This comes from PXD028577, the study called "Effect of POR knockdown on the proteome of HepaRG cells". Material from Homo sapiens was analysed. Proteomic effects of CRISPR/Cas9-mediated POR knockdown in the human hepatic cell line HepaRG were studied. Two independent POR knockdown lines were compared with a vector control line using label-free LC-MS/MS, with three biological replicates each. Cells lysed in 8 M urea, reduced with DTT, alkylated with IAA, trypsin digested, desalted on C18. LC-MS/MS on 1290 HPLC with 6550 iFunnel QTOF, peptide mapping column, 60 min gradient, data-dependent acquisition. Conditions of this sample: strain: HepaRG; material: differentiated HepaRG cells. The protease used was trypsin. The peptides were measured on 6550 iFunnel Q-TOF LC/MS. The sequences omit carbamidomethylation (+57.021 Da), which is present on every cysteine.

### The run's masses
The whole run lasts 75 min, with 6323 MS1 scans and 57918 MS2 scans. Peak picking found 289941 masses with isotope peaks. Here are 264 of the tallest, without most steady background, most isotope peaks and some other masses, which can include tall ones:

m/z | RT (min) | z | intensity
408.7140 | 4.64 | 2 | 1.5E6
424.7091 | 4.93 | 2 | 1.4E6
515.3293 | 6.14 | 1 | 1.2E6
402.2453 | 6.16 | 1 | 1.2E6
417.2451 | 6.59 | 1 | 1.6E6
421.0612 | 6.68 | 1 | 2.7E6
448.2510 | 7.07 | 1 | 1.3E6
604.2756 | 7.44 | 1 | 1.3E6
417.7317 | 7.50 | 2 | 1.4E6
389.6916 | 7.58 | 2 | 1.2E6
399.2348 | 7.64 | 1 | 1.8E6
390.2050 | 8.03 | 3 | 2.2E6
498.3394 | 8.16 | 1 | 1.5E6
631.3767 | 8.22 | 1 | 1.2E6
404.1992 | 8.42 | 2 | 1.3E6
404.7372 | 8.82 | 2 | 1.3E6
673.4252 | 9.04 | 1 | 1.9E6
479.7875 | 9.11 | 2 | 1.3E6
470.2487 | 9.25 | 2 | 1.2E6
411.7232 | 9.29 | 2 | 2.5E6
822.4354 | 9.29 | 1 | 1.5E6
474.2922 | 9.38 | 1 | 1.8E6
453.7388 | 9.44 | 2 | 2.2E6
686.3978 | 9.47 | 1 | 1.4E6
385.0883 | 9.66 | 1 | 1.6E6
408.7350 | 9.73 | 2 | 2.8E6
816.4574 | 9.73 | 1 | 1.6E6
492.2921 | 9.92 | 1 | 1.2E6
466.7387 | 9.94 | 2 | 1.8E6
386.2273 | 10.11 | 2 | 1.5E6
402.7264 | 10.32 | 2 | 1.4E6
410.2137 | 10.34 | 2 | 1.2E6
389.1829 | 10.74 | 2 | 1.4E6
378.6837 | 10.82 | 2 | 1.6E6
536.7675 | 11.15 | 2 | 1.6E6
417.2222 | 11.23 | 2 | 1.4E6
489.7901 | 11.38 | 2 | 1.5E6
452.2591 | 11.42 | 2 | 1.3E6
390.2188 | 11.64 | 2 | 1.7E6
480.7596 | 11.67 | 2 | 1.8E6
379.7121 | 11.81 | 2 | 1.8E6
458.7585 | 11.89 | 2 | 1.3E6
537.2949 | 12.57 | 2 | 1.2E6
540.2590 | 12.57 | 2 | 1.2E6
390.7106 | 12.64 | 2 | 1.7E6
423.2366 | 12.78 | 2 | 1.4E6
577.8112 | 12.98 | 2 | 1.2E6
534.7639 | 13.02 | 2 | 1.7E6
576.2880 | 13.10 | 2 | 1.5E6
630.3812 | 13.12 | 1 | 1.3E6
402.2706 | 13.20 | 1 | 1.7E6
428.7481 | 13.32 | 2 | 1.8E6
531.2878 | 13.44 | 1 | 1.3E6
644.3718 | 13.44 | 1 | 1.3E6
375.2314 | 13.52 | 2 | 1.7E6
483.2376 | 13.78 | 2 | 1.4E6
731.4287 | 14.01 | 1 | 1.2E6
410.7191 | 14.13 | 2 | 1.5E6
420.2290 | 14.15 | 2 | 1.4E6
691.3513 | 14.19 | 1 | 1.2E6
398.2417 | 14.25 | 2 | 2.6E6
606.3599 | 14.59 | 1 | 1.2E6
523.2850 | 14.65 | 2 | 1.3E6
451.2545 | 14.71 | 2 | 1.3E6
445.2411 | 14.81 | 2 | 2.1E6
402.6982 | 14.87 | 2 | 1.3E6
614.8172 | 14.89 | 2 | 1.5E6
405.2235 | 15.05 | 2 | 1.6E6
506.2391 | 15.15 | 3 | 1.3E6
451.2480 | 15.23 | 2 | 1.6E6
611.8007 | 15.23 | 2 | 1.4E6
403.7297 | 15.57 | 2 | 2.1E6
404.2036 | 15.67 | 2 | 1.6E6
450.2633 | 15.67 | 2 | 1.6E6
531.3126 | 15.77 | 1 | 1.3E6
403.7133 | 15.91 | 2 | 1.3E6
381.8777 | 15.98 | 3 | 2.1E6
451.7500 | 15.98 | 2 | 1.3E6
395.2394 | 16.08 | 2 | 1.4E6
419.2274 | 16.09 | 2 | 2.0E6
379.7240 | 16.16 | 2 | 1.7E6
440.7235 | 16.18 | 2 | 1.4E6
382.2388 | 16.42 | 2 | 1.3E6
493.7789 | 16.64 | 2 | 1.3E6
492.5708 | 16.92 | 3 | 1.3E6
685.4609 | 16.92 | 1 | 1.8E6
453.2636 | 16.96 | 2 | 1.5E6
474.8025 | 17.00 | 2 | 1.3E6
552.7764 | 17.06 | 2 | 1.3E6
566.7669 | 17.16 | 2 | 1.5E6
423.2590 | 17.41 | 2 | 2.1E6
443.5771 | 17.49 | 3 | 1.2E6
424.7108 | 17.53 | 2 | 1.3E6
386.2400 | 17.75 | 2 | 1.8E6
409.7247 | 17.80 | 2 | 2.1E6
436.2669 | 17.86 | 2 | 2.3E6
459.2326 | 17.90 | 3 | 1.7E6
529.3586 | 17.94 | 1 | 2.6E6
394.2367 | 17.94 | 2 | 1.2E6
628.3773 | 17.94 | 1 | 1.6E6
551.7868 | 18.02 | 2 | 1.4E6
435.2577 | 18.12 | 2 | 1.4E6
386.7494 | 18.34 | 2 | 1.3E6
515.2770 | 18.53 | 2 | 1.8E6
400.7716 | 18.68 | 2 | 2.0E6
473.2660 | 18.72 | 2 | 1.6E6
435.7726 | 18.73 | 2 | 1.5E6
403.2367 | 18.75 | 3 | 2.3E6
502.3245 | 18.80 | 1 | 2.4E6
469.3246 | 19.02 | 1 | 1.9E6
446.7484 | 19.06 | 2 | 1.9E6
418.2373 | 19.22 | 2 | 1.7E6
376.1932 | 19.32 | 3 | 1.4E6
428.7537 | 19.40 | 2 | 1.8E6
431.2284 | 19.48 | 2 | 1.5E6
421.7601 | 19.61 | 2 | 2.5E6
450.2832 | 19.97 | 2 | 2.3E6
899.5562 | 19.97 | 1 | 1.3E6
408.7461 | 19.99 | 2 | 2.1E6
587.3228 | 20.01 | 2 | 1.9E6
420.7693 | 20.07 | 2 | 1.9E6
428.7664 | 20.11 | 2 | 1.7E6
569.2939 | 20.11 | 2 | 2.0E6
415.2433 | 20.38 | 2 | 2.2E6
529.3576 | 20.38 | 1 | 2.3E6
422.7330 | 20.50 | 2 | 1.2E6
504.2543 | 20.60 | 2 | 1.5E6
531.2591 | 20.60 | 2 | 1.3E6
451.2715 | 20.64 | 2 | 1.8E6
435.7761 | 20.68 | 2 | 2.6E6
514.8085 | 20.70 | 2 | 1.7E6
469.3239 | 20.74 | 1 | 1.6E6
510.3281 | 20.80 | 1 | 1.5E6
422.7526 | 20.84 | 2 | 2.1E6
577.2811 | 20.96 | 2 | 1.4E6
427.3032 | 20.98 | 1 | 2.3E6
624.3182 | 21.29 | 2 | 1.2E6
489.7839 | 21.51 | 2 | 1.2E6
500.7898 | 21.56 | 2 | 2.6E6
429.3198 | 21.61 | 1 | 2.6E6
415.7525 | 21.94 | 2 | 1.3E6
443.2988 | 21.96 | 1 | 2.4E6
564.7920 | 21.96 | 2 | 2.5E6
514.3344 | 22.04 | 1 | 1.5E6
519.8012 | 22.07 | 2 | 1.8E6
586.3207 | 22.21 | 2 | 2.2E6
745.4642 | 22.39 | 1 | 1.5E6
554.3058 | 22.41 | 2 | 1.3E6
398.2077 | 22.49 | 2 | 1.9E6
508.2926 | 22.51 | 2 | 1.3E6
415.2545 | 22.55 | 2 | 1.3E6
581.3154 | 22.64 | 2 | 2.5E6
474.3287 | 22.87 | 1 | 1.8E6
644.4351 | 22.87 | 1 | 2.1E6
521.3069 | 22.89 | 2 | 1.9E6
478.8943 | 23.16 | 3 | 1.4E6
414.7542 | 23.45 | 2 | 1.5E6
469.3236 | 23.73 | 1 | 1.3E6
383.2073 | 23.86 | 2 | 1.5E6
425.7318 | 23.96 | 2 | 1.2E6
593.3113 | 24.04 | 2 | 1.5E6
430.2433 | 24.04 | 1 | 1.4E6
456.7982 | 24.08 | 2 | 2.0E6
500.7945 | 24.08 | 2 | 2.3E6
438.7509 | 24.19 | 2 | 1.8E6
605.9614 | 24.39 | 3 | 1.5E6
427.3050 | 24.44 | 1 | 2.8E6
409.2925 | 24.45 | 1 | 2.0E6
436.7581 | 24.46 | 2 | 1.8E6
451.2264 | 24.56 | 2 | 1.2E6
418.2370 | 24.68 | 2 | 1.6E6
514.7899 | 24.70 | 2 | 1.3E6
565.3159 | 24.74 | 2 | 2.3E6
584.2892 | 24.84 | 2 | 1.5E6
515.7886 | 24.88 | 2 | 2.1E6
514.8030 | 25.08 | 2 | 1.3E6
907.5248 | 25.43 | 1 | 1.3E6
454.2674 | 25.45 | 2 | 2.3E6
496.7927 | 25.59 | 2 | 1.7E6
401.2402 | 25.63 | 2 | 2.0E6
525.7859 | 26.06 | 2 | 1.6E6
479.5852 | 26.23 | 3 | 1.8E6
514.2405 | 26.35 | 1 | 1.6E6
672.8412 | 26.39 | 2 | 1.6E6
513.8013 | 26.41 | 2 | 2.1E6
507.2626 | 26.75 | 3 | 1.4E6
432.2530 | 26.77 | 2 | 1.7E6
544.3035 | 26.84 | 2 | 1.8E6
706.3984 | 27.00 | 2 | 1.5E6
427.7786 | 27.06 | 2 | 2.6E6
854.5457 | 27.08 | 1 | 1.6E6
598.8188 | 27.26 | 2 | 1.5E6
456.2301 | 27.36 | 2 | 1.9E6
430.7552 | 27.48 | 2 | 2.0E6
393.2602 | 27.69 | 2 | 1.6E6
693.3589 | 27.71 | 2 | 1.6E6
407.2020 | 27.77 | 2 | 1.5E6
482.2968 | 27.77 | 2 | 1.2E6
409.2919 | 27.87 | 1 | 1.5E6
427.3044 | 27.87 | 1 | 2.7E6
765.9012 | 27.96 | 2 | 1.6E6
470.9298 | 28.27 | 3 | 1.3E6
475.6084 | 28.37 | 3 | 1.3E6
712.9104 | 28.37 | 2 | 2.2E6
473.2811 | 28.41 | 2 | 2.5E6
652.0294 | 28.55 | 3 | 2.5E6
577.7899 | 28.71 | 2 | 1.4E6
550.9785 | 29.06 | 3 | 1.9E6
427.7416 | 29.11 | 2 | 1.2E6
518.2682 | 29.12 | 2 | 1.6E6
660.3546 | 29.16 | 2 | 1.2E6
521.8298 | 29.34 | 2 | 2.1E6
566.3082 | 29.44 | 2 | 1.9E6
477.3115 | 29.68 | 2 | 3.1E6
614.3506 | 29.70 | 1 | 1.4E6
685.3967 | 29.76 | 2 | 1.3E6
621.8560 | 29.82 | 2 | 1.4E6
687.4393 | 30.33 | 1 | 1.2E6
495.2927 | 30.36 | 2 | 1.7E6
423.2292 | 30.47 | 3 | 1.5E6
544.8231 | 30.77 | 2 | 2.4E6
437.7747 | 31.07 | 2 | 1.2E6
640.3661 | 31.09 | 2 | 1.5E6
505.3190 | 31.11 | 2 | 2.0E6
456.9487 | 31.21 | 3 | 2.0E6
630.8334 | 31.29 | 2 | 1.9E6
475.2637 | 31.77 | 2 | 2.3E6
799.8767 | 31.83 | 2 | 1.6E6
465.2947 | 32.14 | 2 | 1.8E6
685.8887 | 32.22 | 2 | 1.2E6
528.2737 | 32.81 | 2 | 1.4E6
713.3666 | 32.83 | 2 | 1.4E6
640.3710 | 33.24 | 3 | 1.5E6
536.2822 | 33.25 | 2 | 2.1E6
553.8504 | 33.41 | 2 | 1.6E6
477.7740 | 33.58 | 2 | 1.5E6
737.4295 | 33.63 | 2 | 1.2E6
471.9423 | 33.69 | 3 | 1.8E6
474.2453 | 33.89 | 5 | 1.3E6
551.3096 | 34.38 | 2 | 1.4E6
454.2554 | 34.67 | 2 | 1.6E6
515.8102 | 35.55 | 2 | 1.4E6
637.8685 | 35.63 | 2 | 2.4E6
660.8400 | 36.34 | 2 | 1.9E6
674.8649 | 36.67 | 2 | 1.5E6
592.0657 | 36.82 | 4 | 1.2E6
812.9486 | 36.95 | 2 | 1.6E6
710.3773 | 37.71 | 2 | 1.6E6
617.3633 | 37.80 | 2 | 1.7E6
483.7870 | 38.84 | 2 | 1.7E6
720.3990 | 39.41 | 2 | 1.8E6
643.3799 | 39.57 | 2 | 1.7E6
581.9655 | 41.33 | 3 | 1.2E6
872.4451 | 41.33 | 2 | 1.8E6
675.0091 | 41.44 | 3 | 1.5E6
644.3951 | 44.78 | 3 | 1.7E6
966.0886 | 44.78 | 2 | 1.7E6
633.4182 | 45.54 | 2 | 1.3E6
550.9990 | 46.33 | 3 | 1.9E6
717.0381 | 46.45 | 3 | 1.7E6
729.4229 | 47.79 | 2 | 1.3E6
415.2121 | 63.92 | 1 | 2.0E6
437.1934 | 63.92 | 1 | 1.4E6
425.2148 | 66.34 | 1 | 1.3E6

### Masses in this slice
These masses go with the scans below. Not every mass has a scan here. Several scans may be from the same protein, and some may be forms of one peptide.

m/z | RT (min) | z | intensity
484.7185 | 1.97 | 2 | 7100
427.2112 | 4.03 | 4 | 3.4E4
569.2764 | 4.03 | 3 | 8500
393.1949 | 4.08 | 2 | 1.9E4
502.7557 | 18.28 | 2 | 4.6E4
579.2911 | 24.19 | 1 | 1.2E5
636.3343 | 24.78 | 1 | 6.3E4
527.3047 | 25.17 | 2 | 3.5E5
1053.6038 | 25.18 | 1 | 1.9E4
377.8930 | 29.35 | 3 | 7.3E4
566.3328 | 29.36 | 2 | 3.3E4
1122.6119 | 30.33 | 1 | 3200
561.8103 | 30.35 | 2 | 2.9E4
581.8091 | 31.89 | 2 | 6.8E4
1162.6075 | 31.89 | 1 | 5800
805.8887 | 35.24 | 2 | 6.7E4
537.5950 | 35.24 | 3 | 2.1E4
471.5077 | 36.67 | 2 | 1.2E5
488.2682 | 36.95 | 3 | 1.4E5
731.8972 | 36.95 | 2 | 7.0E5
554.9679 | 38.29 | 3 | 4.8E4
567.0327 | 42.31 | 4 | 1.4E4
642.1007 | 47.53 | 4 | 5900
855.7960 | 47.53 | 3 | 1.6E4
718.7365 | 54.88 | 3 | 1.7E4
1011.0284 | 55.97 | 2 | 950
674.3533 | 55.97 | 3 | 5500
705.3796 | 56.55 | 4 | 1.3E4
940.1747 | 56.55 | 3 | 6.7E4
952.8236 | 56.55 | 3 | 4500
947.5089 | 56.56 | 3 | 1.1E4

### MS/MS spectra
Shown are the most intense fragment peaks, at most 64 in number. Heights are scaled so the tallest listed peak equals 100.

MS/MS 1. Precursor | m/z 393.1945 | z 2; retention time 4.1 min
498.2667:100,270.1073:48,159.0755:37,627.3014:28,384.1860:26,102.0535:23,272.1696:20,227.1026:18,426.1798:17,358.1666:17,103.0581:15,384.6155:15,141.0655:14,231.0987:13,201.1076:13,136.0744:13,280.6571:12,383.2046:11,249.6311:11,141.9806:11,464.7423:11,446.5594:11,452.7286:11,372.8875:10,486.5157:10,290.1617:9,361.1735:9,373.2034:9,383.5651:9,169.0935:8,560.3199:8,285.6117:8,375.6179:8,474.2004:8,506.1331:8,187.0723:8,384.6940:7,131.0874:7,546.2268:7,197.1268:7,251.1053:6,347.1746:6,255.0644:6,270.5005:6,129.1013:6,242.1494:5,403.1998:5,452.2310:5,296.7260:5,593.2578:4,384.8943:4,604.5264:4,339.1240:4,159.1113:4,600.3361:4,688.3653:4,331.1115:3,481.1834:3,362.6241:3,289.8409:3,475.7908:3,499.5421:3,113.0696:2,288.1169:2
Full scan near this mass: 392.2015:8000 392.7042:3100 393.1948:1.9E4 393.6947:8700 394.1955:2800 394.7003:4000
Ion assignments: immonium E at 102.0535, b2-18 at 141.0655, b2 at 159.0755, b3-18 at 270.1073, y2 at 272.1696, b3 at 288.1169, y3-18 at 383.2046, precursor-18(2+) at 384.1860, y4 at 498.2667, b6-18 at 593.2578, y5 at 627.3014
Candidate sequences:
1. GTEPEPR (moderate, 65%)
2. something else (very low, 35%)
Protein: 3-mercaptopyruvate sulfurtransferase (MPST, P25325), if the peptide is right

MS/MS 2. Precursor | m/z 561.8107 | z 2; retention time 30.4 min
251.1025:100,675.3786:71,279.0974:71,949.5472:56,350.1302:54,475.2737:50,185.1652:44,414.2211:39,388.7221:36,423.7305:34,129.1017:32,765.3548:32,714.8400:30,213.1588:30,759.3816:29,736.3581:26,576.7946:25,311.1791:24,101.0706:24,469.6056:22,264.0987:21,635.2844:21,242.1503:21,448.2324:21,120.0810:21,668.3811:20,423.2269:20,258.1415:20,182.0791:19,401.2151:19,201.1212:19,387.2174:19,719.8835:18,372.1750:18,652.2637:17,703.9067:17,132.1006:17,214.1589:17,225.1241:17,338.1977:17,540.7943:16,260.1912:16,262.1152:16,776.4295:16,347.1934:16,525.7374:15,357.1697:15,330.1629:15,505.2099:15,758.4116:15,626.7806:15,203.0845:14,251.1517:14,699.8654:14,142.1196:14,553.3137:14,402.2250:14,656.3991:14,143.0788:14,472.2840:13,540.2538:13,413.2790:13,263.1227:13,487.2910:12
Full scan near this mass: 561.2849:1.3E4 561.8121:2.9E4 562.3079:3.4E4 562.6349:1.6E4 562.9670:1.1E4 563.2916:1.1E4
Ion assignments: immonium Q at 101.0706, y1 at 132.1006, y2-18 at 242.1503, b2 at 251.1517, y3-17 at 330.1629, b6(2+) at 338.1977, y3 at 347.1934, b7(2+) at 388.7221, b8-18(2+) at 423.2269, y4 at 448.2324, b6 at 675.3786, b7-18 at 758.4116, y7 at 759.3816, b7 at 776.4295
Candidate sequences:
1. HLIPDVTSQL (very high, 99%)
Protein: Bile acid-CoA:amino acid N-acyltransferase (BAAT, Q14032)

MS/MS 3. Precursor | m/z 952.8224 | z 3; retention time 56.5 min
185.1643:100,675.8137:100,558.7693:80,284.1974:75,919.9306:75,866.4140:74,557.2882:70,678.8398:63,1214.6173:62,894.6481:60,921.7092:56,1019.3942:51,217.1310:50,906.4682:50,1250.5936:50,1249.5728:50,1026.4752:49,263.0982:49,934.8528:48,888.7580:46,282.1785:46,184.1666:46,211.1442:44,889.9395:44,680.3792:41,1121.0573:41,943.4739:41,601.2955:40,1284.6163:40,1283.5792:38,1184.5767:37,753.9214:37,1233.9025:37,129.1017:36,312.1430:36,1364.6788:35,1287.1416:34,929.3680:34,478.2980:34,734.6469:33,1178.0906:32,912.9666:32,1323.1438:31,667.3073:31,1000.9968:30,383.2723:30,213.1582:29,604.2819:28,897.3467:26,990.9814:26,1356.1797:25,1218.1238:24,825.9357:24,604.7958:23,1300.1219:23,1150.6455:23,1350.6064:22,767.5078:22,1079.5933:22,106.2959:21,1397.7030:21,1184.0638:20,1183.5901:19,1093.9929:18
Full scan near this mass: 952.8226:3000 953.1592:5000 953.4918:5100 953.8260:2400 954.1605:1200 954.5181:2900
Ion assignments: none made
Candidate sequences: not identified

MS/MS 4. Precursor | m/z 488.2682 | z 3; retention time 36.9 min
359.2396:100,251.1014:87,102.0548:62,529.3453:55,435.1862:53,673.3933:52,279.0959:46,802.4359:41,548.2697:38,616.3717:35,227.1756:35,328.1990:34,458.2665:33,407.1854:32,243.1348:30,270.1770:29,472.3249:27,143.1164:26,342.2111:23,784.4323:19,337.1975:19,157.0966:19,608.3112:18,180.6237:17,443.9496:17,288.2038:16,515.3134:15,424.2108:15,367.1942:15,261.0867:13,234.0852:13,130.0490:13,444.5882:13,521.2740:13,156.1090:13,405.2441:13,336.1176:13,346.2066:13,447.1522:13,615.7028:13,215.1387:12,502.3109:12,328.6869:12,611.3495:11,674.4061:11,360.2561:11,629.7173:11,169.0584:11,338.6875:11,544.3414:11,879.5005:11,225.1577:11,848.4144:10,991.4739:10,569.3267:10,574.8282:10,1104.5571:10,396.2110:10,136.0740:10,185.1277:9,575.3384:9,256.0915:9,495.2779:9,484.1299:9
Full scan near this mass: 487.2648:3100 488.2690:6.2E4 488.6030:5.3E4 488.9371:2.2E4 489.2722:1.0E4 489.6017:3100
Ion assignments: immonium E at 102.0548, immonium Y at 136.0740, internal GV at 157.0966, internal LA at 185.1277, internal LE-28 at 215.1387, internal LL at 227.1756, internal LE at 243.1348, a2 at 251.1014, b2-18 at 261.0867, b2 at 279.0959, y2 at 288.2038, y7-18(2+) at 328.1990, y7-17(2+) at 328.6869, b3 at 336.1176, y7(2+) at 337.1975, y3-17 at 342.2111, y3 at 359.2396, b4 at 435.1862, y9(2+) at 458.2665, y4 at 472.3249, y5 at 529.3453, b5 at 548.2697, y6 at 616.3717, y7 at 673.3933, y8-18 at 784.4323, y8 at 802.4359, b10 at 991.4739, b11 at 1104.5571
Candidate sequences:
1. DYGVLLEGSGLALR (very high, 99%)
Protein: Thioredoxin-dependent peroxide reductase, mitochondrial (PRDX3, P30048)

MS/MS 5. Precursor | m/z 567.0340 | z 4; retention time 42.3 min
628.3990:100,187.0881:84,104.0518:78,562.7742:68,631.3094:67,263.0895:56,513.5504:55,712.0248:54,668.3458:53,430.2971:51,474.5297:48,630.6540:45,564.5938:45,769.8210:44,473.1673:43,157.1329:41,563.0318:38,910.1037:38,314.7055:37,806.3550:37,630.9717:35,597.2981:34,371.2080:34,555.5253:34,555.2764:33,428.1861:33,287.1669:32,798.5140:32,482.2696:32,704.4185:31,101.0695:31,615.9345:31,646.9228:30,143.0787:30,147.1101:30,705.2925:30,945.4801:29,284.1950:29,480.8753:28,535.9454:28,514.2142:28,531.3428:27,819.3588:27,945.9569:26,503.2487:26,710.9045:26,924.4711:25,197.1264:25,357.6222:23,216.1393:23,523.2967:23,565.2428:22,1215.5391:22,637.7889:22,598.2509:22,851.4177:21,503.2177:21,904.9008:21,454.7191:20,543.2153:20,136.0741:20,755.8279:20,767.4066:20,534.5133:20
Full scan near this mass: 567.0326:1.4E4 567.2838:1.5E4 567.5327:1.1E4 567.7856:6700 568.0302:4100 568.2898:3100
Ion assignments: immonium Q at 101.0695, immonium M at 104.0518, y1 at 147.1101, b2 at 263.0895, internal LGL at 284.1950, y6(2+) at 314.7055, y4 at 430.2971, y5 at 531.3428, precursor-17(4+) at 562.7742, y6 at 628.3990, y17(3+) at 630.6540, y18(3+) at 668.3458, y13(2+) at 710.9045, y19(3+) at 712.0248, b13(2+) at 769.8210, y8 at 798.5140, b14(2+) at 819.3588, y15(2+) at 851.4177, y17(2+) at 945.4801
Candidate sequences:
1. MMITSQDVLHSWAVPTLGLK with a potassium ion in place of a proton (+37.956 Da) (unlocalised) (low, 40%)
2. something else (low, 60%)
Protein: Cytochrome c oxidase subunit 2 (MT-CO2, P00403), if the peptide is right

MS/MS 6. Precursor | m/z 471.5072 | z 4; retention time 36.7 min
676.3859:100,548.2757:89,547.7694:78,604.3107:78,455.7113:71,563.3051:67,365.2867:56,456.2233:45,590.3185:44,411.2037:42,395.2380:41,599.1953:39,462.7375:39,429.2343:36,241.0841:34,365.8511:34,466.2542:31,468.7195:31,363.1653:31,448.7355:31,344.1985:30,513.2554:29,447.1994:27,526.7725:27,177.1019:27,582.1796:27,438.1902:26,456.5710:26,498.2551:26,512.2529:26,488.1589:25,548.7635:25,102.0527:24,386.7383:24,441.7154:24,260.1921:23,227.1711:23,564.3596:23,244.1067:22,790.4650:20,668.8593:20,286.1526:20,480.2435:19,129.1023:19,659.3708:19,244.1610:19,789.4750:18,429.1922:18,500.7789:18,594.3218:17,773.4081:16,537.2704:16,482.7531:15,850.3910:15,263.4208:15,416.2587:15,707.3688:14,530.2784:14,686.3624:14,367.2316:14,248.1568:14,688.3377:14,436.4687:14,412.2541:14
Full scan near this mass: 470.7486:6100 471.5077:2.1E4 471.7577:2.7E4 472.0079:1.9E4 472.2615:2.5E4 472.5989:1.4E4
Ion assignments: y1-18 at 129.1023, y2 at 248.1568, y7(2+) at 395.2380, internal NIAL at 412.2541, internal LLSD at 429.2343, b9-17(2+) at 447.1994, b9(2+) at 455.7113, b10(2+) at 512.2529, b11(2+) at 547.7694, b11(2+) 13C at 548.2757, y5 at 563.3051, b12(2+) at 604.3107, y6-17 at 659.3708, y6 at 676.3859, y7 at 789.4750
Candidate sequences:
1. KN(+0.98)GGLGHMNIALLSDLTK (moderate, 65%)
2. KNGGLGHMN(+0.98)IALLSDLTK (very low, 25%)
3. something else (very low, 10%)
The fragments leave the site open.
Protein: Thioredoxin-dependent peroxide reductase, mitochondrial (PRDX3, P30048)

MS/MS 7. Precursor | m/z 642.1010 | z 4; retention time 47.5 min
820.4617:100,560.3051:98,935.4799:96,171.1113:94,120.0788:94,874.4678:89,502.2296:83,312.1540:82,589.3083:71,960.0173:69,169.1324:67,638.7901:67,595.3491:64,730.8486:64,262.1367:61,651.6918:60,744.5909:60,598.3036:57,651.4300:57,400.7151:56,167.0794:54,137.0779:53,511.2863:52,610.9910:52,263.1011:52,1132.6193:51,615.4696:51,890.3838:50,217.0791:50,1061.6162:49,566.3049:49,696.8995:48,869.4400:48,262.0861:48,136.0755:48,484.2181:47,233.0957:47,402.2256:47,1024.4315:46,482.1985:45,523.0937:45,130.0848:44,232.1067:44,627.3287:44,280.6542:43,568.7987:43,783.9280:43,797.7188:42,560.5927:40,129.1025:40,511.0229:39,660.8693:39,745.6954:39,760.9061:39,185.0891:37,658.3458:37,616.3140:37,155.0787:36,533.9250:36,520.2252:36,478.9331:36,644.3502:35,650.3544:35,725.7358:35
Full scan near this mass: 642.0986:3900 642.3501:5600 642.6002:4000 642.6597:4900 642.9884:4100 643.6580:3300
Ion assignments: immonium F at 120.0788, y1-18 at 129.1025, y1-17 at 130.0848, a2 at 233.0957, y2 at 262.1367, y5(2+) at 280.6542, internal DPV at 312.1540, y7-17(2+) at 402.2256, b4-18 at 484.2181, b4 at 502.2296, y5 at 560.3051, y10(2+) at 566.3049, y7 at 820.4617, y8 at 935.4799
Candidate sequences:
1. EMIQLPGARPILDPVDFLGLQDK (high, 90%)
Protein: NADPH:adrenodoxin oxidoreductase, mitochondrial (FDXR, P22570)

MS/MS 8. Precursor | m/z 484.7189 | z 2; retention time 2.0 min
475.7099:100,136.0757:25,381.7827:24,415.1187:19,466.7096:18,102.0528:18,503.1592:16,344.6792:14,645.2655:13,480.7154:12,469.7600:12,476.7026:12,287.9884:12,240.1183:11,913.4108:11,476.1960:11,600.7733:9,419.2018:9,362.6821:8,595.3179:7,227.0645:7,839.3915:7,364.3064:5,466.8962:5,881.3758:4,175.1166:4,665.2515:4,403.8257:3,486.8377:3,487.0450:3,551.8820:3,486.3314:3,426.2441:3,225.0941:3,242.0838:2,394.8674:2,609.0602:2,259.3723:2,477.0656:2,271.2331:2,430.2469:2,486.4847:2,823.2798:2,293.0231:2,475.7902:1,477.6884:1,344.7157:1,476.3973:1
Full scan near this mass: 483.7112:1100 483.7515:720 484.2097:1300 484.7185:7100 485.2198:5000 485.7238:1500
Ion assignments: a1 at 102.0528, immonium Y at 136.0757, y1 at 175.1166, b2-18 at 227.0645, y5(2+) at 362.6821, precursor-18(2+) at 475.7099, precursor-17(2+) at 476.1960, b4 at 503.1592, y4 at 595.3179, y6 at 839.3915
Candidate sequences:
1. EDEEYKR (very high, 98%)
Protein: Acetyl-CoA acetyltransferase, mitochondrial (ACAT1, P24752)

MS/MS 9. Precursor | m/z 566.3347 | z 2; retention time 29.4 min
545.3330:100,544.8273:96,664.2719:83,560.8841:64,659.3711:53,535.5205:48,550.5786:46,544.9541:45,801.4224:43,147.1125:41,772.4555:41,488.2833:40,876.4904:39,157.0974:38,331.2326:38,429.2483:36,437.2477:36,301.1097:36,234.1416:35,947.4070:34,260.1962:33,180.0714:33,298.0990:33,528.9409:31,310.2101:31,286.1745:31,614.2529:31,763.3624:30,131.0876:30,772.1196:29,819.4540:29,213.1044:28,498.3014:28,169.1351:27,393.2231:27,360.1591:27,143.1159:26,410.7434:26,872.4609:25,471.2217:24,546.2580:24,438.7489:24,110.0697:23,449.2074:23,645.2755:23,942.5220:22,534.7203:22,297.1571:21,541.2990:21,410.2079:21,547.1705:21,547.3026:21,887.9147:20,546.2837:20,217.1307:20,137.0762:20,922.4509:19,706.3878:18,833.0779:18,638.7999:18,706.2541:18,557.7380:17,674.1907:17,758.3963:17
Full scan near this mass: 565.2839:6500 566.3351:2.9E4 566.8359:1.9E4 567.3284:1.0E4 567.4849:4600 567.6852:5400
Ion assignments: immonium H at 110.0697, y1 at 147.1125, b1 at 157.0974, y2 at 260.1962, y3 at 331.2326, y8(2+) at 438.7489, y9(2+) at 488.2833, b7 at 801.4224, b8 at 872.4609, y8 at 876.4904
Candidate sequences:
1. (+43.01)-IVGHLTHALK (high, 85%)
2. something else (very low, 15%)
Protein: Acetyl-CoA acetyltransferase, mitochondrial (ACAT1, P24752)

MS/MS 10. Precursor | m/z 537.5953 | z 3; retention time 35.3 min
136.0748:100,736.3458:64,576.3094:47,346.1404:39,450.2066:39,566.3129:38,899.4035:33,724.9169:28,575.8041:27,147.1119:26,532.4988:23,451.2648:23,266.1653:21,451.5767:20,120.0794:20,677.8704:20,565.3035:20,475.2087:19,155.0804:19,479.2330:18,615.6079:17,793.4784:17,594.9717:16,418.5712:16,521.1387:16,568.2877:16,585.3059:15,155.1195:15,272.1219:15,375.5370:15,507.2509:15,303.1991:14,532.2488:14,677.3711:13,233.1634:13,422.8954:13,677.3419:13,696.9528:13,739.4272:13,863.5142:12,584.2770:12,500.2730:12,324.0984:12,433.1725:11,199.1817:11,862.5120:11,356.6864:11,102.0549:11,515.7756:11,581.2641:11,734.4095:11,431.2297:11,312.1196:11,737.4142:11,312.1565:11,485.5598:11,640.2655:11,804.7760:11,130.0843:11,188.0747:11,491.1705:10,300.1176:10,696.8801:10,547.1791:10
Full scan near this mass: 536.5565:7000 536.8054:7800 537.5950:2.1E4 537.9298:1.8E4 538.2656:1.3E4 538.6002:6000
Ion assignments: y1-17 at 130.0843, immonium Y at 136.0748, y1 at 147.1119, internal DVP at 312.1565, b3 at 346.1404, internal PGLY at 431.2297, y7(2+) at 450.2066, internal CSGW at 491.1705, y5 at 576.3094, b6-18 at 581.2641, y6 at 736.3458, y7 at 899.4035
Candidate sequences:
1. VMDVPGLYCSGWVK (high, 90%)
Protein: NADPH:adrenodoxin oxidoreductase, mitochondrial (FDXR, P22570)

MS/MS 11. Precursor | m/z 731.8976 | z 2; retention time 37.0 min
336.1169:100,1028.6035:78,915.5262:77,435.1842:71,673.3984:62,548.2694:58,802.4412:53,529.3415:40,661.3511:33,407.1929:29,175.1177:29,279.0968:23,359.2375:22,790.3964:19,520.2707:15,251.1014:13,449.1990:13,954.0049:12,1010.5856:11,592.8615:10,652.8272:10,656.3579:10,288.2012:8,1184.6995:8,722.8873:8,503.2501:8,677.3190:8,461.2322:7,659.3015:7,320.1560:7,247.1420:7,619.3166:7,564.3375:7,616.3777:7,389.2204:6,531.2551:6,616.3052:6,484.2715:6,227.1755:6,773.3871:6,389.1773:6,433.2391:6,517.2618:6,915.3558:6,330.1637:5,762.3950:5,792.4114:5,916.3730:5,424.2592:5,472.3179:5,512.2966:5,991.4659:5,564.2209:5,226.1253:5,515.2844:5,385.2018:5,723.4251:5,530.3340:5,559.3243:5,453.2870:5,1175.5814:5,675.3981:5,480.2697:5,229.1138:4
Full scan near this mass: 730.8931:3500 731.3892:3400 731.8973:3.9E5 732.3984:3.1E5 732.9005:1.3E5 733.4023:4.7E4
Same neutral mass as scan 4, in a different charge state and at about the same time. Recurring here: scan 4's b10, y2, y3, y4, y5, y6, y7 and y8.
Ion assignments: y1 at 175.1177, internal LL at 227.1755, a2 at 251.1014, b2 at 279.0968, y2 at 288.2012, internal YGV at 320.1560, b3 at 336.1169, y3 at 359.2375, a4 at 407.1929, internal YGVL at 433.2391, b4 at 435.1842, y4 at 472.3179, a5 at 520.2707, y5 at 529.3415, b5 at 548.2694, y11(2+) at 564.3375, y12(2+) at 592.8615, y6 at 616.3777, y7-17 at 656.3579, b6 at 661.3511, y7 at 673.3984, precursor-18(2+) at 722.8873, a7 at 762.3950, b7 at 790.3964, y8 at 802.4412, y9 at 915.5262, b10 at 991.4659, y10-18 at 1010.5856, y10 at 1028.6035, b12 at 1175.5814, y12 at 1184.6995
Candidate sequences:
1. DYGVLLEGSGLALR (very high, 99%)
Protein: Thioredoxin-dependent peroxide reductase, mitochondrial (PRDX3, P30048)

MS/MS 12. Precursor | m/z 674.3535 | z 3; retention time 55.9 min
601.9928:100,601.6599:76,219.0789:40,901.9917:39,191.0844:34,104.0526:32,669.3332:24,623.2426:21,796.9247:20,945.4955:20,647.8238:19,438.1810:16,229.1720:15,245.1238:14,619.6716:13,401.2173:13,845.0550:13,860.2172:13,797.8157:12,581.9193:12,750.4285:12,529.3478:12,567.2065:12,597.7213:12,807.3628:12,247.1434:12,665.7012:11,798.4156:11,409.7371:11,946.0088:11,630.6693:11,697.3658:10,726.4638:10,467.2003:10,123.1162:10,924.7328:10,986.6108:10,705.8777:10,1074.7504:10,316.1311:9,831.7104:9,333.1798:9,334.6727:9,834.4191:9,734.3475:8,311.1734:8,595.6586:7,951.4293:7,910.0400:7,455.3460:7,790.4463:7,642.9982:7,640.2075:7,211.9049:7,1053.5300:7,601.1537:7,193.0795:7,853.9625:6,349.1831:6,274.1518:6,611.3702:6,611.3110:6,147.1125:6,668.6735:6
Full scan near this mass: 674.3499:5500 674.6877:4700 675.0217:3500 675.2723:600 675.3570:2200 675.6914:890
Ion assignments: immonium M at 104.0526, y1 at 147.1125, a2 at 191.0844, b2 at 219.0789, b3 at 316.1311, y3 at 438.1810, y16(3+) at 601.6599, y16(3+) 13C at 601.9928, b6-18 at 611.3110, internal PLSIVT at 611.3702, y17(3+) at 630.6693, precursor-17(3+) at 668.6735, y14(2+) at 796.9247, y16(2+) at 901.9917, y17(2+) at 945.4955
Candidate sequences:
1. MSPLSIVTALVDKIDMCK (high, 90%)
Protein: Acyl-coenzyme A thioesterase 9, mitochondrial (ACOT9, Q9Y305)

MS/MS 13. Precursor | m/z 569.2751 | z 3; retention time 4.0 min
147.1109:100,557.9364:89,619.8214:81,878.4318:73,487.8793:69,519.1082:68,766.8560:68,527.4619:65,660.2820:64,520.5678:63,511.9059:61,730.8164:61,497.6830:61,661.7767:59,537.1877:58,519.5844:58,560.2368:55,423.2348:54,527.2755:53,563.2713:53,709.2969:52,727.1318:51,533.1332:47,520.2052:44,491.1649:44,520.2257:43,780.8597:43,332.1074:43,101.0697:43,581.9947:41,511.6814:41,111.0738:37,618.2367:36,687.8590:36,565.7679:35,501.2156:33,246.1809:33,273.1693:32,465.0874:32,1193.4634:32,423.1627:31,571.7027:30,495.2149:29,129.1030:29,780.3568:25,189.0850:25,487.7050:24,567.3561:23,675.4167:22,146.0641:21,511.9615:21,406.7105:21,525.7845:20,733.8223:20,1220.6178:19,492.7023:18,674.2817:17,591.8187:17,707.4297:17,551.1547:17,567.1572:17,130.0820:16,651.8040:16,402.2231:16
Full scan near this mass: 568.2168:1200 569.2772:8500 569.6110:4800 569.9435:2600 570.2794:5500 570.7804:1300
Ion assignments: immonium Q at 101.0697, y1-18 at 129.1030, y1 at 147.1109, a2 at 189.0850, y2 at 246.1809, b3 at 332.1074, b9-18(2+) at 492.7023, precursor-18(3+) at 563.2713, y5 at 567.3561, b12(2+) at 674.2817, y12(2+) at 687.8590, b13(2+) at 730.8164, b14(2+) at 780.3568, b14(2+) 13C at 780.8597, b11-17 at 1193.4634, y11-17 at 1220.6178
Candidate sequences:
1. DTDHGPQNHHAHLVK (high, 90%)
Protein: Cytosolic 10-formyltetrahydrofolate dehydrogenase (ALDH1L1, O75891)

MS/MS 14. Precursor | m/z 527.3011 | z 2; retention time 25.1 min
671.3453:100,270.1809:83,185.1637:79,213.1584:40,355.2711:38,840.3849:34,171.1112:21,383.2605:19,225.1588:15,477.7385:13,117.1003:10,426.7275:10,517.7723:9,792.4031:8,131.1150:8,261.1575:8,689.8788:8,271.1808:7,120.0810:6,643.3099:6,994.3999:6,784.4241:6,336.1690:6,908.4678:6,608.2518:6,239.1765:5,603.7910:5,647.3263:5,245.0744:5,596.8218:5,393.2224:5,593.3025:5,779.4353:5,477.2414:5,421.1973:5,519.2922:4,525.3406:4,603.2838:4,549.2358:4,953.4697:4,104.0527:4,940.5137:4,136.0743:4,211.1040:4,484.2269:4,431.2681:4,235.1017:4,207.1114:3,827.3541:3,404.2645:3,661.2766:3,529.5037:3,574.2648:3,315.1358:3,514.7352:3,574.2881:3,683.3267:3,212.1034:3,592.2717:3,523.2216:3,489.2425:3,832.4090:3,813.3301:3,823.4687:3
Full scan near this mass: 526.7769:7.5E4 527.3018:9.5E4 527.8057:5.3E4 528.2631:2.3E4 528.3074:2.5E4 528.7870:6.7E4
Ion assignments: b2 at 171.1112, b3 at 270.1809, y6(2+) at 336.1690, b4 at 383.2605, y5 at 574.2881, y6 at 671.3453, y7 at 784.4241, y9 at 940.5137
Candidate sequences:
1. LGVIPNVEGR (high, 90%)
Protein: NADPH:adrenodoxin oxidoreductase, mitochondrial (FDXR, P22570)

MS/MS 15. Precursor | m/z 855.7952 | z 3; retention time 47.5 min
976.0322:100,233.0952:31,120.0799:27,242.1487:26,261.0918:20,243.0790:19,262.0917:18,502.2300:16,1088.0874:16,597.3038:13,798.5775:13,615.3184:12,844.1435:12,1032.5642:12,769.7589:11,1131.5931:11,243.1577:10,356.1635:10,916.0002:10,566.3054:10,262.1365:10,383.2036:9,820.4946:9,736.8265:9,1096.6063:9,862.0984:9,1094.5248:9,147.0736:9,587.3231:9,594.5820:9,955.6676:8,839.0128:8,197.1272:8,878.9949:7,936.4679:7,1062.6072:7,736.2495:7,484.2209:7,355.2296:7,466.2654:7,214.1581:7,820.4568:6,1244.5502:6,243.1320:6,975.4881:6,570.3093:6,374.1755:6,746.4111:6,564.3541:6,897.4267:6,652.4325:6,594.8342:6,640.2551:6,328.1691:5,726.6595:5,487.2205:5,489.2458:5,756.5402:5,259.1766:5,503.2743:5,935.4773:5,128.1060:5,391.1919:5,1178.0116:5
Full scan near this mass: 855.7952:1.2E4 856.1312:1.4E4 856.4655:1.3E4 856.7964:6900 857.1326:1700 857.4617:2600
The same neutral mass as scan 7, in a different charge state and at about the same time. Recurring here: scan 7's b4, y2, y7, y8 and y10(2+).
Ion assignments: immonium F at 120.0799, internal PV at 197.1272, a2 at 233.0952, internal IQ at 242.1487, b2-18 at 243.0790, b2 at 261.0918, y2 at 262.1365, internal IQL at 355.2296, b3-18 at 356.1635, b3 at 374.1755, b4-18 at 484.2209, b4 at 502.2300, y4 at 503.2743, y10(2+) at 566.3054, a5 at 587.3231, b11-18(2+) at 594.8342, b5-18 at 597.3038, b5 at 615.3184, y7 at 820.4568, y8 at 935.4773, y18(2+) at 976.0322, y19(2+) at 1032.5642, y20-17(2+) at 1088.0874, y20(2+) at 1096.6063, y10 at 1131.5931
Candidate sequences:
1. EMIQLPGARPILDPVDFLGLQDK (high, 90%)
Protein: NADPH:adrenodoxin oxidoreductase, mitochondrial (FDXR, P22570)

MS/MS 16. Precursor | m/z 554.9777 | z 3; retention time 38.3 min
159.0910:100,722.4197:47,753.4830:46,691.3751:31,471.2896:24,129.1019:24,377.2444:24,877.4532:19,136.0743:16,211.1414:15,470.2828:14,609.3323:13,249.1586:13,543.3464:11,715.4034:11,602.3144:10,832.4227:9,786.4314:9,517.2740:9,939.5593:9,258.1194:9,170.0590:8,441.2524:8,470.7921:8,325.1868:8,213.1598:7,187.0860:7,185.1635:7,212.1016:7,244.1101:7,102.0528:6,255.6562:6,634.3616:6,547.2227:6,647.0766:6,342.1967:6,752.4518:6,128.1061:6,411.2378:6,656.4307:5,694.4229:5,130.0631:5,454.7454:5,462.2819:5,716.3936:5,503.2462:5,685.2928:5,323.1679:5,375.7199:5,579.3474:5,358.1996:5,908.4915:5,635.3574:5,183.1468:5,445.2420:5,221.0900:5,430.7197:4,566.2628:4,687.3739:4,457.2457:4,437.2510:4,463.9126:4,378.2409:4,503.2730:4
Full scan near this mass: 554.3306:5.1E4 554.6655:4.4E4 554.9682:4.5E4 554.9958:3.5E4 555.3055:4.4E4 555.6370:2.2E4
Ion assignments: none made
Candidate sequences: unassigned

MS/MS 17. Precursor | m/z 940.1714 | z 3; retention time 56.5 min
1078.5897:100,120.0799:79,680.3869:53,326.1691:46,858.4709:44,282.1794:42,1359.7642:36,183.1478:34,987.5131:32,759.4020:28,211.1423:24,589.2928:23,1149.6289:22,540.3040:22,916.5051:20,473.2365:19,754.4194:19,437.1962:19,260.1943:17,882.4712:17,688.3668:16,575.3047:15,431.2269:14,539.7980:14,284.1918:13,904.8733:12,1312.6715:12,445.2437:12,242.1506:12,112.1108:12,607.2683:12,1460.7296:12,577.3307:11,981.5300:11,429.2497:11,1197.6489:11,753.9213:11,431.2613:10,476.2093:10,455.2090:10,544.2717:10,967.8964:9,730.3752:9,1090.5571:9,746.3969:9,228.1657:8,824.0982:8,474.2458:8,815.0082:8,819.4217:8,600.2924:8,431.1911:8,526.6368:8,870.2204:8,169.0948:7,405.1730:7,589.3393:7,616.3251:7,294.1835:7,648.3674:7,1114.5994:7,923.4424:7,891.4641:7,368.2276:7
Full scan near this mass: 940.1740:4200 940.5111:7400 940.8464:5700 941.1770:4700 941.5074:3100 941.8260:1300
Ion assignments: immonium F at 120.0799, internal AP at 169.0948, internal PI-28 at 183.1478, internal PI at 211.1423, internal AAV at 242.1506, y2 at 260.1943, internal PIA at 282.1794, b3 at 284.1918, internal VEP at 326.1691, internal AFAD at 405.1730, internal FPIA at 429.2497, internal APVY at 431.2269, b4 at 431.2613, internal EPID at 455.2090, internal PIDF at 473.2365, y10(2+) at 539.7980, y5 at 577.3307, internal PVYAAS at 589.2928, y6 at 648.3674, y13(2+) at 680.3869, b7 at 688.3668, y14(2+) at 753.9213, y14(2+) 13C at 754.4194, b8 at 759.4020, b9 at 858.4709, y8 at 882.4712, y17(2+) at 916.5051, y9 at 981.5300, b10 at 987.5131, y10 at 1078.5897, y11 at 1149.6289, b12 at 1197.6489, b13 at 1312.6715, y13 at 1359.7642
Candidate sequences:
1. IVAFADAAVEPIDFPIAPVYAASMVLK (very high, 99%)
Protein: Acetyl-CoA acetyltransferase, mitochondrial (ACAT1, P24752)

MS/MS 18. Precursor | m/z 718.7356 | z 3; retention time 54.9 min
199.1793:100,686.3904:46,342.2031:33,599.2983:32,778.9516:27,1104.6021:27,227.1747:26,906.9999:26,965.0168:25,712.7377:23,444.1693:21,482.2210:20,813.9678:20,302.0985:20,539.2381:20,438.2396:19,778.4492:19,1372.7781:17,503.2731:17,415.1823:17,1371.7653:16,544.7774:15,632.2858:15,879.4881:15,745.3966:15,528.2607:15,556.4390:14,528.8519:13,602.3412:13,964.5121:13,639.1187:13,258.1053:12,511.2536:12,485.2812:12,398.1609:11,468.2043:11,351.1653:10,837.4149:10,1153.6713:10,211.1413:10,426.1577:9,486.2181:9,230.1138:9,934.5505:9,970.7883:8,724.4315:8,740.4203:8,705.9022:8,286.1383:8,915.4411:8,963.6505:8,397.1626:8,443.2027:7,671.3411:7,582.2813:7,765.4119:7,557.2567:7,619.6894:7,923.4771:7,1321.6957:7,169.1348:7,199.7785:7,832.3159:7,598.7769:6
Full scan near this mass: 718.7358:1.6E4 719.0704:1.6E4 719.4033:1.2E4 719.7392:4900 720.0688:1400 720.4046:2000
Ion assignments: a2 at 199.1793, internal LP at 211.1413, b2 at 227.1747, internal GEA at 258.1053, internal LDG at 286.1383, internal DGE at 302.0985, b3 at 342.2031, internal LDGE at 415.1823, y4 at 438.2396, y9(2+) at 503.2731, b5 at 528.2607, b6 at 599.2983, y11(2+) at 602.3412, y13(2+) at 686.3904, precursor-18(3+) at 712.7377, y7 at 745.3966, b8-18 at 765.4119, y15(2+) at 778.4492, y15(2+) 13C at 778.9516, y16(2+) at 813.9678, y18(2+) at 906.9999, y19(2+) at 964.5121, y19(2+) 13C at 965.0168, y10 at 1104.6021, y13 at 1371.7653, y13 13C at 1372.7781
Candidate sequences:
1. LLDGEAALPAVVFLHGLFGSK (very high, 99%)
Protein: sn-1-specific diacylglycerol lipase ABHD11 (ABHD11, Q8NFV4)

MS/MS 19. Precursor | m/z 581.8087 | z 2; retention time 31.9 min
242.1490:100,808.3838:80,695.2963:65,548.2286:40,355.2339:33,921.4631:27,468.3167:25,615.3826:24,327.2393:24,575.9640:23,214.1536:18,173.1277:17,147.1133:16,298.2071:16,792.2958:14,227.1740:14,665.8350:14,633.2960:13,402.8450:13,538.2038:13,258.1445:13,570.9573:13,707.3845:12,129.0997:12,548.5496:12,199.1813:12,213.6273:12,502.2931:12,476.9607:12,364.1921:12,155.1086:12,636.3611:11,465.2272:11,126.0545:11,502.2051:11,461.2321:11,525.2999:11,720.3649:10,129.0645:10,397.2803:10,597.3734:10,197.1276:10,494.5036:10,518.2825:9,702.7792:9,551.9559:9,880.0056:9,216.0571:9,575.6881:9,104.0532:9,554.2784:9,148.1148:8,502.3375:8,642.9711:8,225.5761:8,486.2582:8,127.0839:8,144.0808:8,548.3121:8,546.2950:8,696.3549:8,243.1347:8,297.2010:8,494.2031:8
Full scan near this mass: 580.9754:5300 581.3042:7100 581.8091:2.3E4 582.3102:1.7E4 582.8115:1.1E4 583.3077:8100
Ion assignments: b2 at 129.0645, y1 at 147.1133, internal LI-28 at 199.1813, a3 at 214.1536, internal LI at 227.1740, b3 at 242.1490, a4 at 327.2393, b4 at 355.2339, internal GLIL at 397.2803, y8(2+) at 461.2321, b5 at 468.3167, y10(2+) at 546.2950, y5 at 548.2286, b6-18 at 597.3734, b6 at 615.3826, y6 at 695.2963, y7 at 808.3838, y8 at 921.4631
Candidate sequences:
1. AGLILFGNDDK (very high, 99%)
Protein: Cytosolic 10-formyltetrahydrofolate dehydrogenase (ALDH1L1, O75891)

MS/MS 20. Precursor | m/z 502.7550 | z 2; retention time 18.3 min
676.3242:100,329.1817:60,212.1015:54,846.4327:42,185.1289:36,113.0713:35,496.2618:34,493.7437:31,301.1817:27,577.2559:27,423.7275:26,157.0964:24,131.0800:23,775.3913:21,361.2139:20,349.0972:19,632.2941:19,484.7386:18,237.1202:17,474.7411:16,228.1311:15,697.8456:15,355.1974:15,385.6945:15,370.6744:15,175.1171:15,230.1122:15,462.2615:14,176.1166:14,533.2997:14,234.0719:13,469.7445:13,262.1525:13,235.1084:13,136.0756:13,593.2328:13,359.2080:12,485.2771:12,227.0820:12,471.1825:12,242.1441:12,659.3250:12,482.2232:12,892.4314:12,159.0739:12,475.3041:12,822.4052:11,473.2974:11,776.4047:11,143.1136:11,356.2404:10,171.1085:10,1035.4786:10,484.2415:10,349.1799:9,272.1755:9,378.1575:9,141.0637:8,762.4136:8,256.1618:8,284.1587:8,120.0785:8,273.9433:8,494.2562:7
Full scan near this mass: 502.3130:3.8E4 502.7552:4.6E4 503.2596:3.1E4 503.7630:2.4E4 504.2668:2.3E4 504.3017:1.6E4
Ion assignments: immonium F at 120.0785, a2 at 131.0800, b2-18 at 141.0637, b2 at 159.0739, b3-18 at 212.1015, b3 at 230.1122, b4 at 329.1817, y8(2+) at 423.7275, precursor-18(2+) at 493.7437, y5 at 577.2559, y6 at 676.3242, y7 at 775.3913, y8 at 846.4327
Candidate sequences:
1. GTAVVN(-17.03)GEFK (very low, 35%)
2. something else (moderate, 65%)
Protein: Thioredoxin-dependent peroxide reductase, mitochondrial (PRDX3, P30048), if the peptide is right

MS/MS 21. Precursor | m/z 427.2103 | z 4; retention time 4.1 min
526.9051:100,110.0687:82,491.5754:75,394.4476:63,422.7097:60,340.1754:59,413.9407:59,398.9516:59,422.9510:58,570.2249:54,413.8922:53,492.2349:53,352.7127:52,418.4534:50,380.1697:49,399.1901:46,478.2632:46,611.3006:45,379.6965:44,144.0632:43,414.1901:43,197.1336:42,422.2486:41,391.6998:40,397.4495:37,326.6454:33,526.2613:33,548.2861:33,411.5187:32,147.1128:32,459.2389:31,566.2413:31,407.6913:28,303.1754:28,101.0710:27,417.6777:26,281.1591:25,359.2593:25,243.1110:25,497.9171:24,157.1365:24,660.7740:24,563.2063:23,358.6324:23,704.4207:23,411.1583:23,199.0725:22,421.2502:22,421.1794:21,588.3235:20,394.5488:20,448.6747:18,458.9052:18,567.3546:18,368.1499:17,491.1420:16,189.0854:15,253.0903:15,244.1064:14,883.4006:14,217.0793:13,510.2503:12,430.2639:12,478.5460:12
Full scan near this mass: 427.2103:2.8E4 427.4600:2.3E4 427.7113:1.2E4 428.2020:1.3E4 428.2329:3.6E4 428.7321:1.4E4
Ion assignments: immonium Q at 101.0710, immonium H at 110.0687, y1 at 147.1128, a2 at 189.0854, b2-18 at 199.0725, b2 at 217.0793, y7(3+) at 281.1591, y6(2+) at 352.7127, y3 at 359.2593, internal TDHG at 411.1583, y7(2+) at 421.2502, precursor-18(4+) at 422.7097, precursor-17(4+) at 422.9510, y12(3+) at 458.9052, internal HAHL at 459.2389, y8(2+) at 478.2632, y5 at 567.3546, b10(2+) at 570.2249, y6 at 704.4207
Candidate sequences:
1. DTDHGPQNHHAHLVK (very high, 99%)
Protein: Cytosolic 10-formyltetrahydrofolate dehydrogenase (ALDH1L1, O75891)

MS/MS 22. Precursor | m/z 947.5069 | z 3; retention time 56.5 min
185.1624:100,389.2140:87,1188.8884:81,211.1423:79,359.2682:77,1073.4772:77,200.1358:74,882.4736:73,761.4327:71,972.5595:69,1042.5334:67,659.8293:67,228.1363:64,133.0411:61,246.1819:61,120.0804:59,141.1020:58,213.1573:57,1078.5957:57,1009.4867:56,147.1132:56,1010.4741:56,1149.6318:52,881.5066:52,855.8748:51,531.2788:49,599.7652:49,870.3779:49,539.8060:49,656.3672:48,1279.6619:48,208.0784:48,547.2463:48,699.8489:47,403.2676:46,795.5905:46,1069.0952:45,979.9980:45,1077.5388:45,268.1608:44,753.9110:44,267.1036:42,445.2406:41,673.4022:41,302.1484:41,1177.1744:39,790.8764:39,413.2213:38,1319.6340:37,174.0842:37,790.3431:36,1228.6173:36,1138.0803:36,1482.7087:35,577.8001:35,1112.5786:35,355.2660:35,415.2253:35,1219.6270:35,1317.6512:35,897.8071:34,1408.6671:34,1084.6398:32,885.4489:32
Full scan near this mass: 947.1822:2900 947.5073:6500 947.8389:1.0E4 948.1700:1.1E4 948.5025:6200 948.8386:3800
Ion assignments: immonium F at 120.0804, y1 at 147.1132, a2 at 185.1624, b2 at 213.1573, y3 at 359.2682, y10-17(2+) at 531.2788, y10(2+) at 539.8060, y14(2+) at 753.9110, y8 at 882.4736, b10 at 1009.4867, y10 at 1078.5957, y21(2+) at 1112.5786, y11 at 1149.6318, b12 at 1219.6270
Candidate sequences:
1. IVAFADAAVEPIDFPIAPVYAASMVLK and a sodium ion in place of a proton (+21.982 Da), position not fixed by the fragments (low, 40%)
2. something else (low, 60%)
Protein: Acetyl-CoA acetyltransferase, mitochondrial (ACAT1, P24752), if the peptide is right

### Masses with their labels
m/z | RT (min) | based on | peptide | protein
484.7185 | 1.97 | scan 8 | EDEEYKR | ACAT1
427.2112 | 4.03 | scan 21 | DTDHGPQNHHAHLVK | ALDH1L1
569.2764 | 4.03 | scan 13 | DTDHGPQNHHAHLVK | ALDH1L1
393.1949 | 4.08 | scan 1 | GTEPEPR (uncertain) | MPST, if the peptide is right
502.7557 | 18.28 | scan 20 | GTAVVN(-17.03)GEFK (only a guess) | PRDX3, if the peptide is right
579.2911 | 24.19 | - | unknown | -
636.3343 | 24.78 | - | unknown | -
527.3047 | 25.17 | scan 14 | LGVIPNVEGR | FDXR
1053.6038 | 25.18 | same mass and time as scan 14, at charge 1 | LGVIPNVEGR | FDXR
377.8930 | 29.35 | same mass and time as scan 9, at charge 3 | (+43.01)-IVGHLTHALK | ACAT1
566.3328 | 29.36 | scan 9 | (+43.01)-IVGHLTHALK | ACAT1
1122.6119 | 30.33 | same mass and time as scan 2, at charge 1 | HLIPDVTSQL | BAAT
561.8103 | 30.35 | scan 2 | HLIPDVTSQL | BAAT
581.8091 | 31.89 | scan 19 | AGLILFGNDDK | ALDH1L1
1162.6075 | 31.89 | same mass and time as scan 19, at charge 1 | AGLILFGNDDK | ALDH1L1
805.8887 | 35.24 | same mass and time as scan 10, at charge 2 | VMDVPGLYCSGWVK | FDXR
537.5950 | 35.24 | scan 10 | VMDVPGLYCSGWVK | FDXR
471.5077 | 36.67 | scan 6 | KN(+0.98)GGLGHMNIALLSDLTK (site uncertain) | PRDX3
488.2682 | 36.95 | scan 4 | DYGVLLEGSGLALR | PRDX3
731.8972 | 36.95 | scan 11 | DYGVLLEGSGLALR | PRDX3
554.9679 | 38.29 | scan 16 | unknown | -
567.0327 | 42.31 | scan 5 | MMITSQDVLHSWAVPTLGLK with a potassium ion in place of a proton (+37.956 Da); the site is not settled (only a guess) | MT-CO2, if the peptide is right
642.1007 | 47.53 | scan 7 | EMIQLPGARPILDPVDFLGLQDK | FDXR
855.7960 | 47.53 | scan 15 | EMIQLPGARPILDPVDFLGLQDK | FDXR
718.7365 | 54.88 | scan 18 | LLDGEAALPAVVFLHGLFGSK | ABHD11
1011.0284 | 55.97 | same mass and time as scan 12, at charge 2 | MSPLSIVTALVDKIDMCK | ACOT9
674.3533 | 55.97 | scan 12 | MSPLSIVTALVDKIDMCK | ACOT9
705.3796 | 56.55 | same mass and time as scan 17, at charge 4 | IVAFADAAVEPIDFPIAPVYAASMVLK | ACAT1
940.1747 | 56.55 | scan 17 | IVAFADAAVEPIDFPIAPVYAASMVLK | ACAT1
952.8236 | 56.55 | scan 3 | unknown | -
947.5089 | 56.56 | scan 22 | IVAFADAAVEPIDFPIAPVYAASMVLK + a sodium ion in place of a proton (+21.982 Da) (site open) (only a guess) | ACAT1, if the peptide is right

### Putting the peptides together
- Scans 4, 6 and 11: 2 peptides of Thioredoxin-dependent peroxide reductase, mitochondrial (PRDX3, P30048). These scans cover residues 149-166 and 171-184 of its 256 residues. Scan 20 may belong here too.
- Scans 7, 10, 14 and 15: 3 peptides of NADPH:adrenodoxin oxidoreductase, mitochondrial (FDXR, P22570). These scans cover residues 243-265 and 377-400 of its 491 residues.
- Scans 8, 9 and 17: 3 peptides of Acetyl-CoA acetyltransferase, mitochondrial (ACAT1, P24752). These scans cover residues 252-258, 312-338 and 394-403 of its 427 residues. Scan 22 may belong here too.
- Scans 13, 19 and 21: 2 peptides of Cytosolic 10-formyltetrahydrofolate dehydrogenase (ALDH1L1, O75891). These scans cover residues 275-285 and 743-757 of its 902 residues.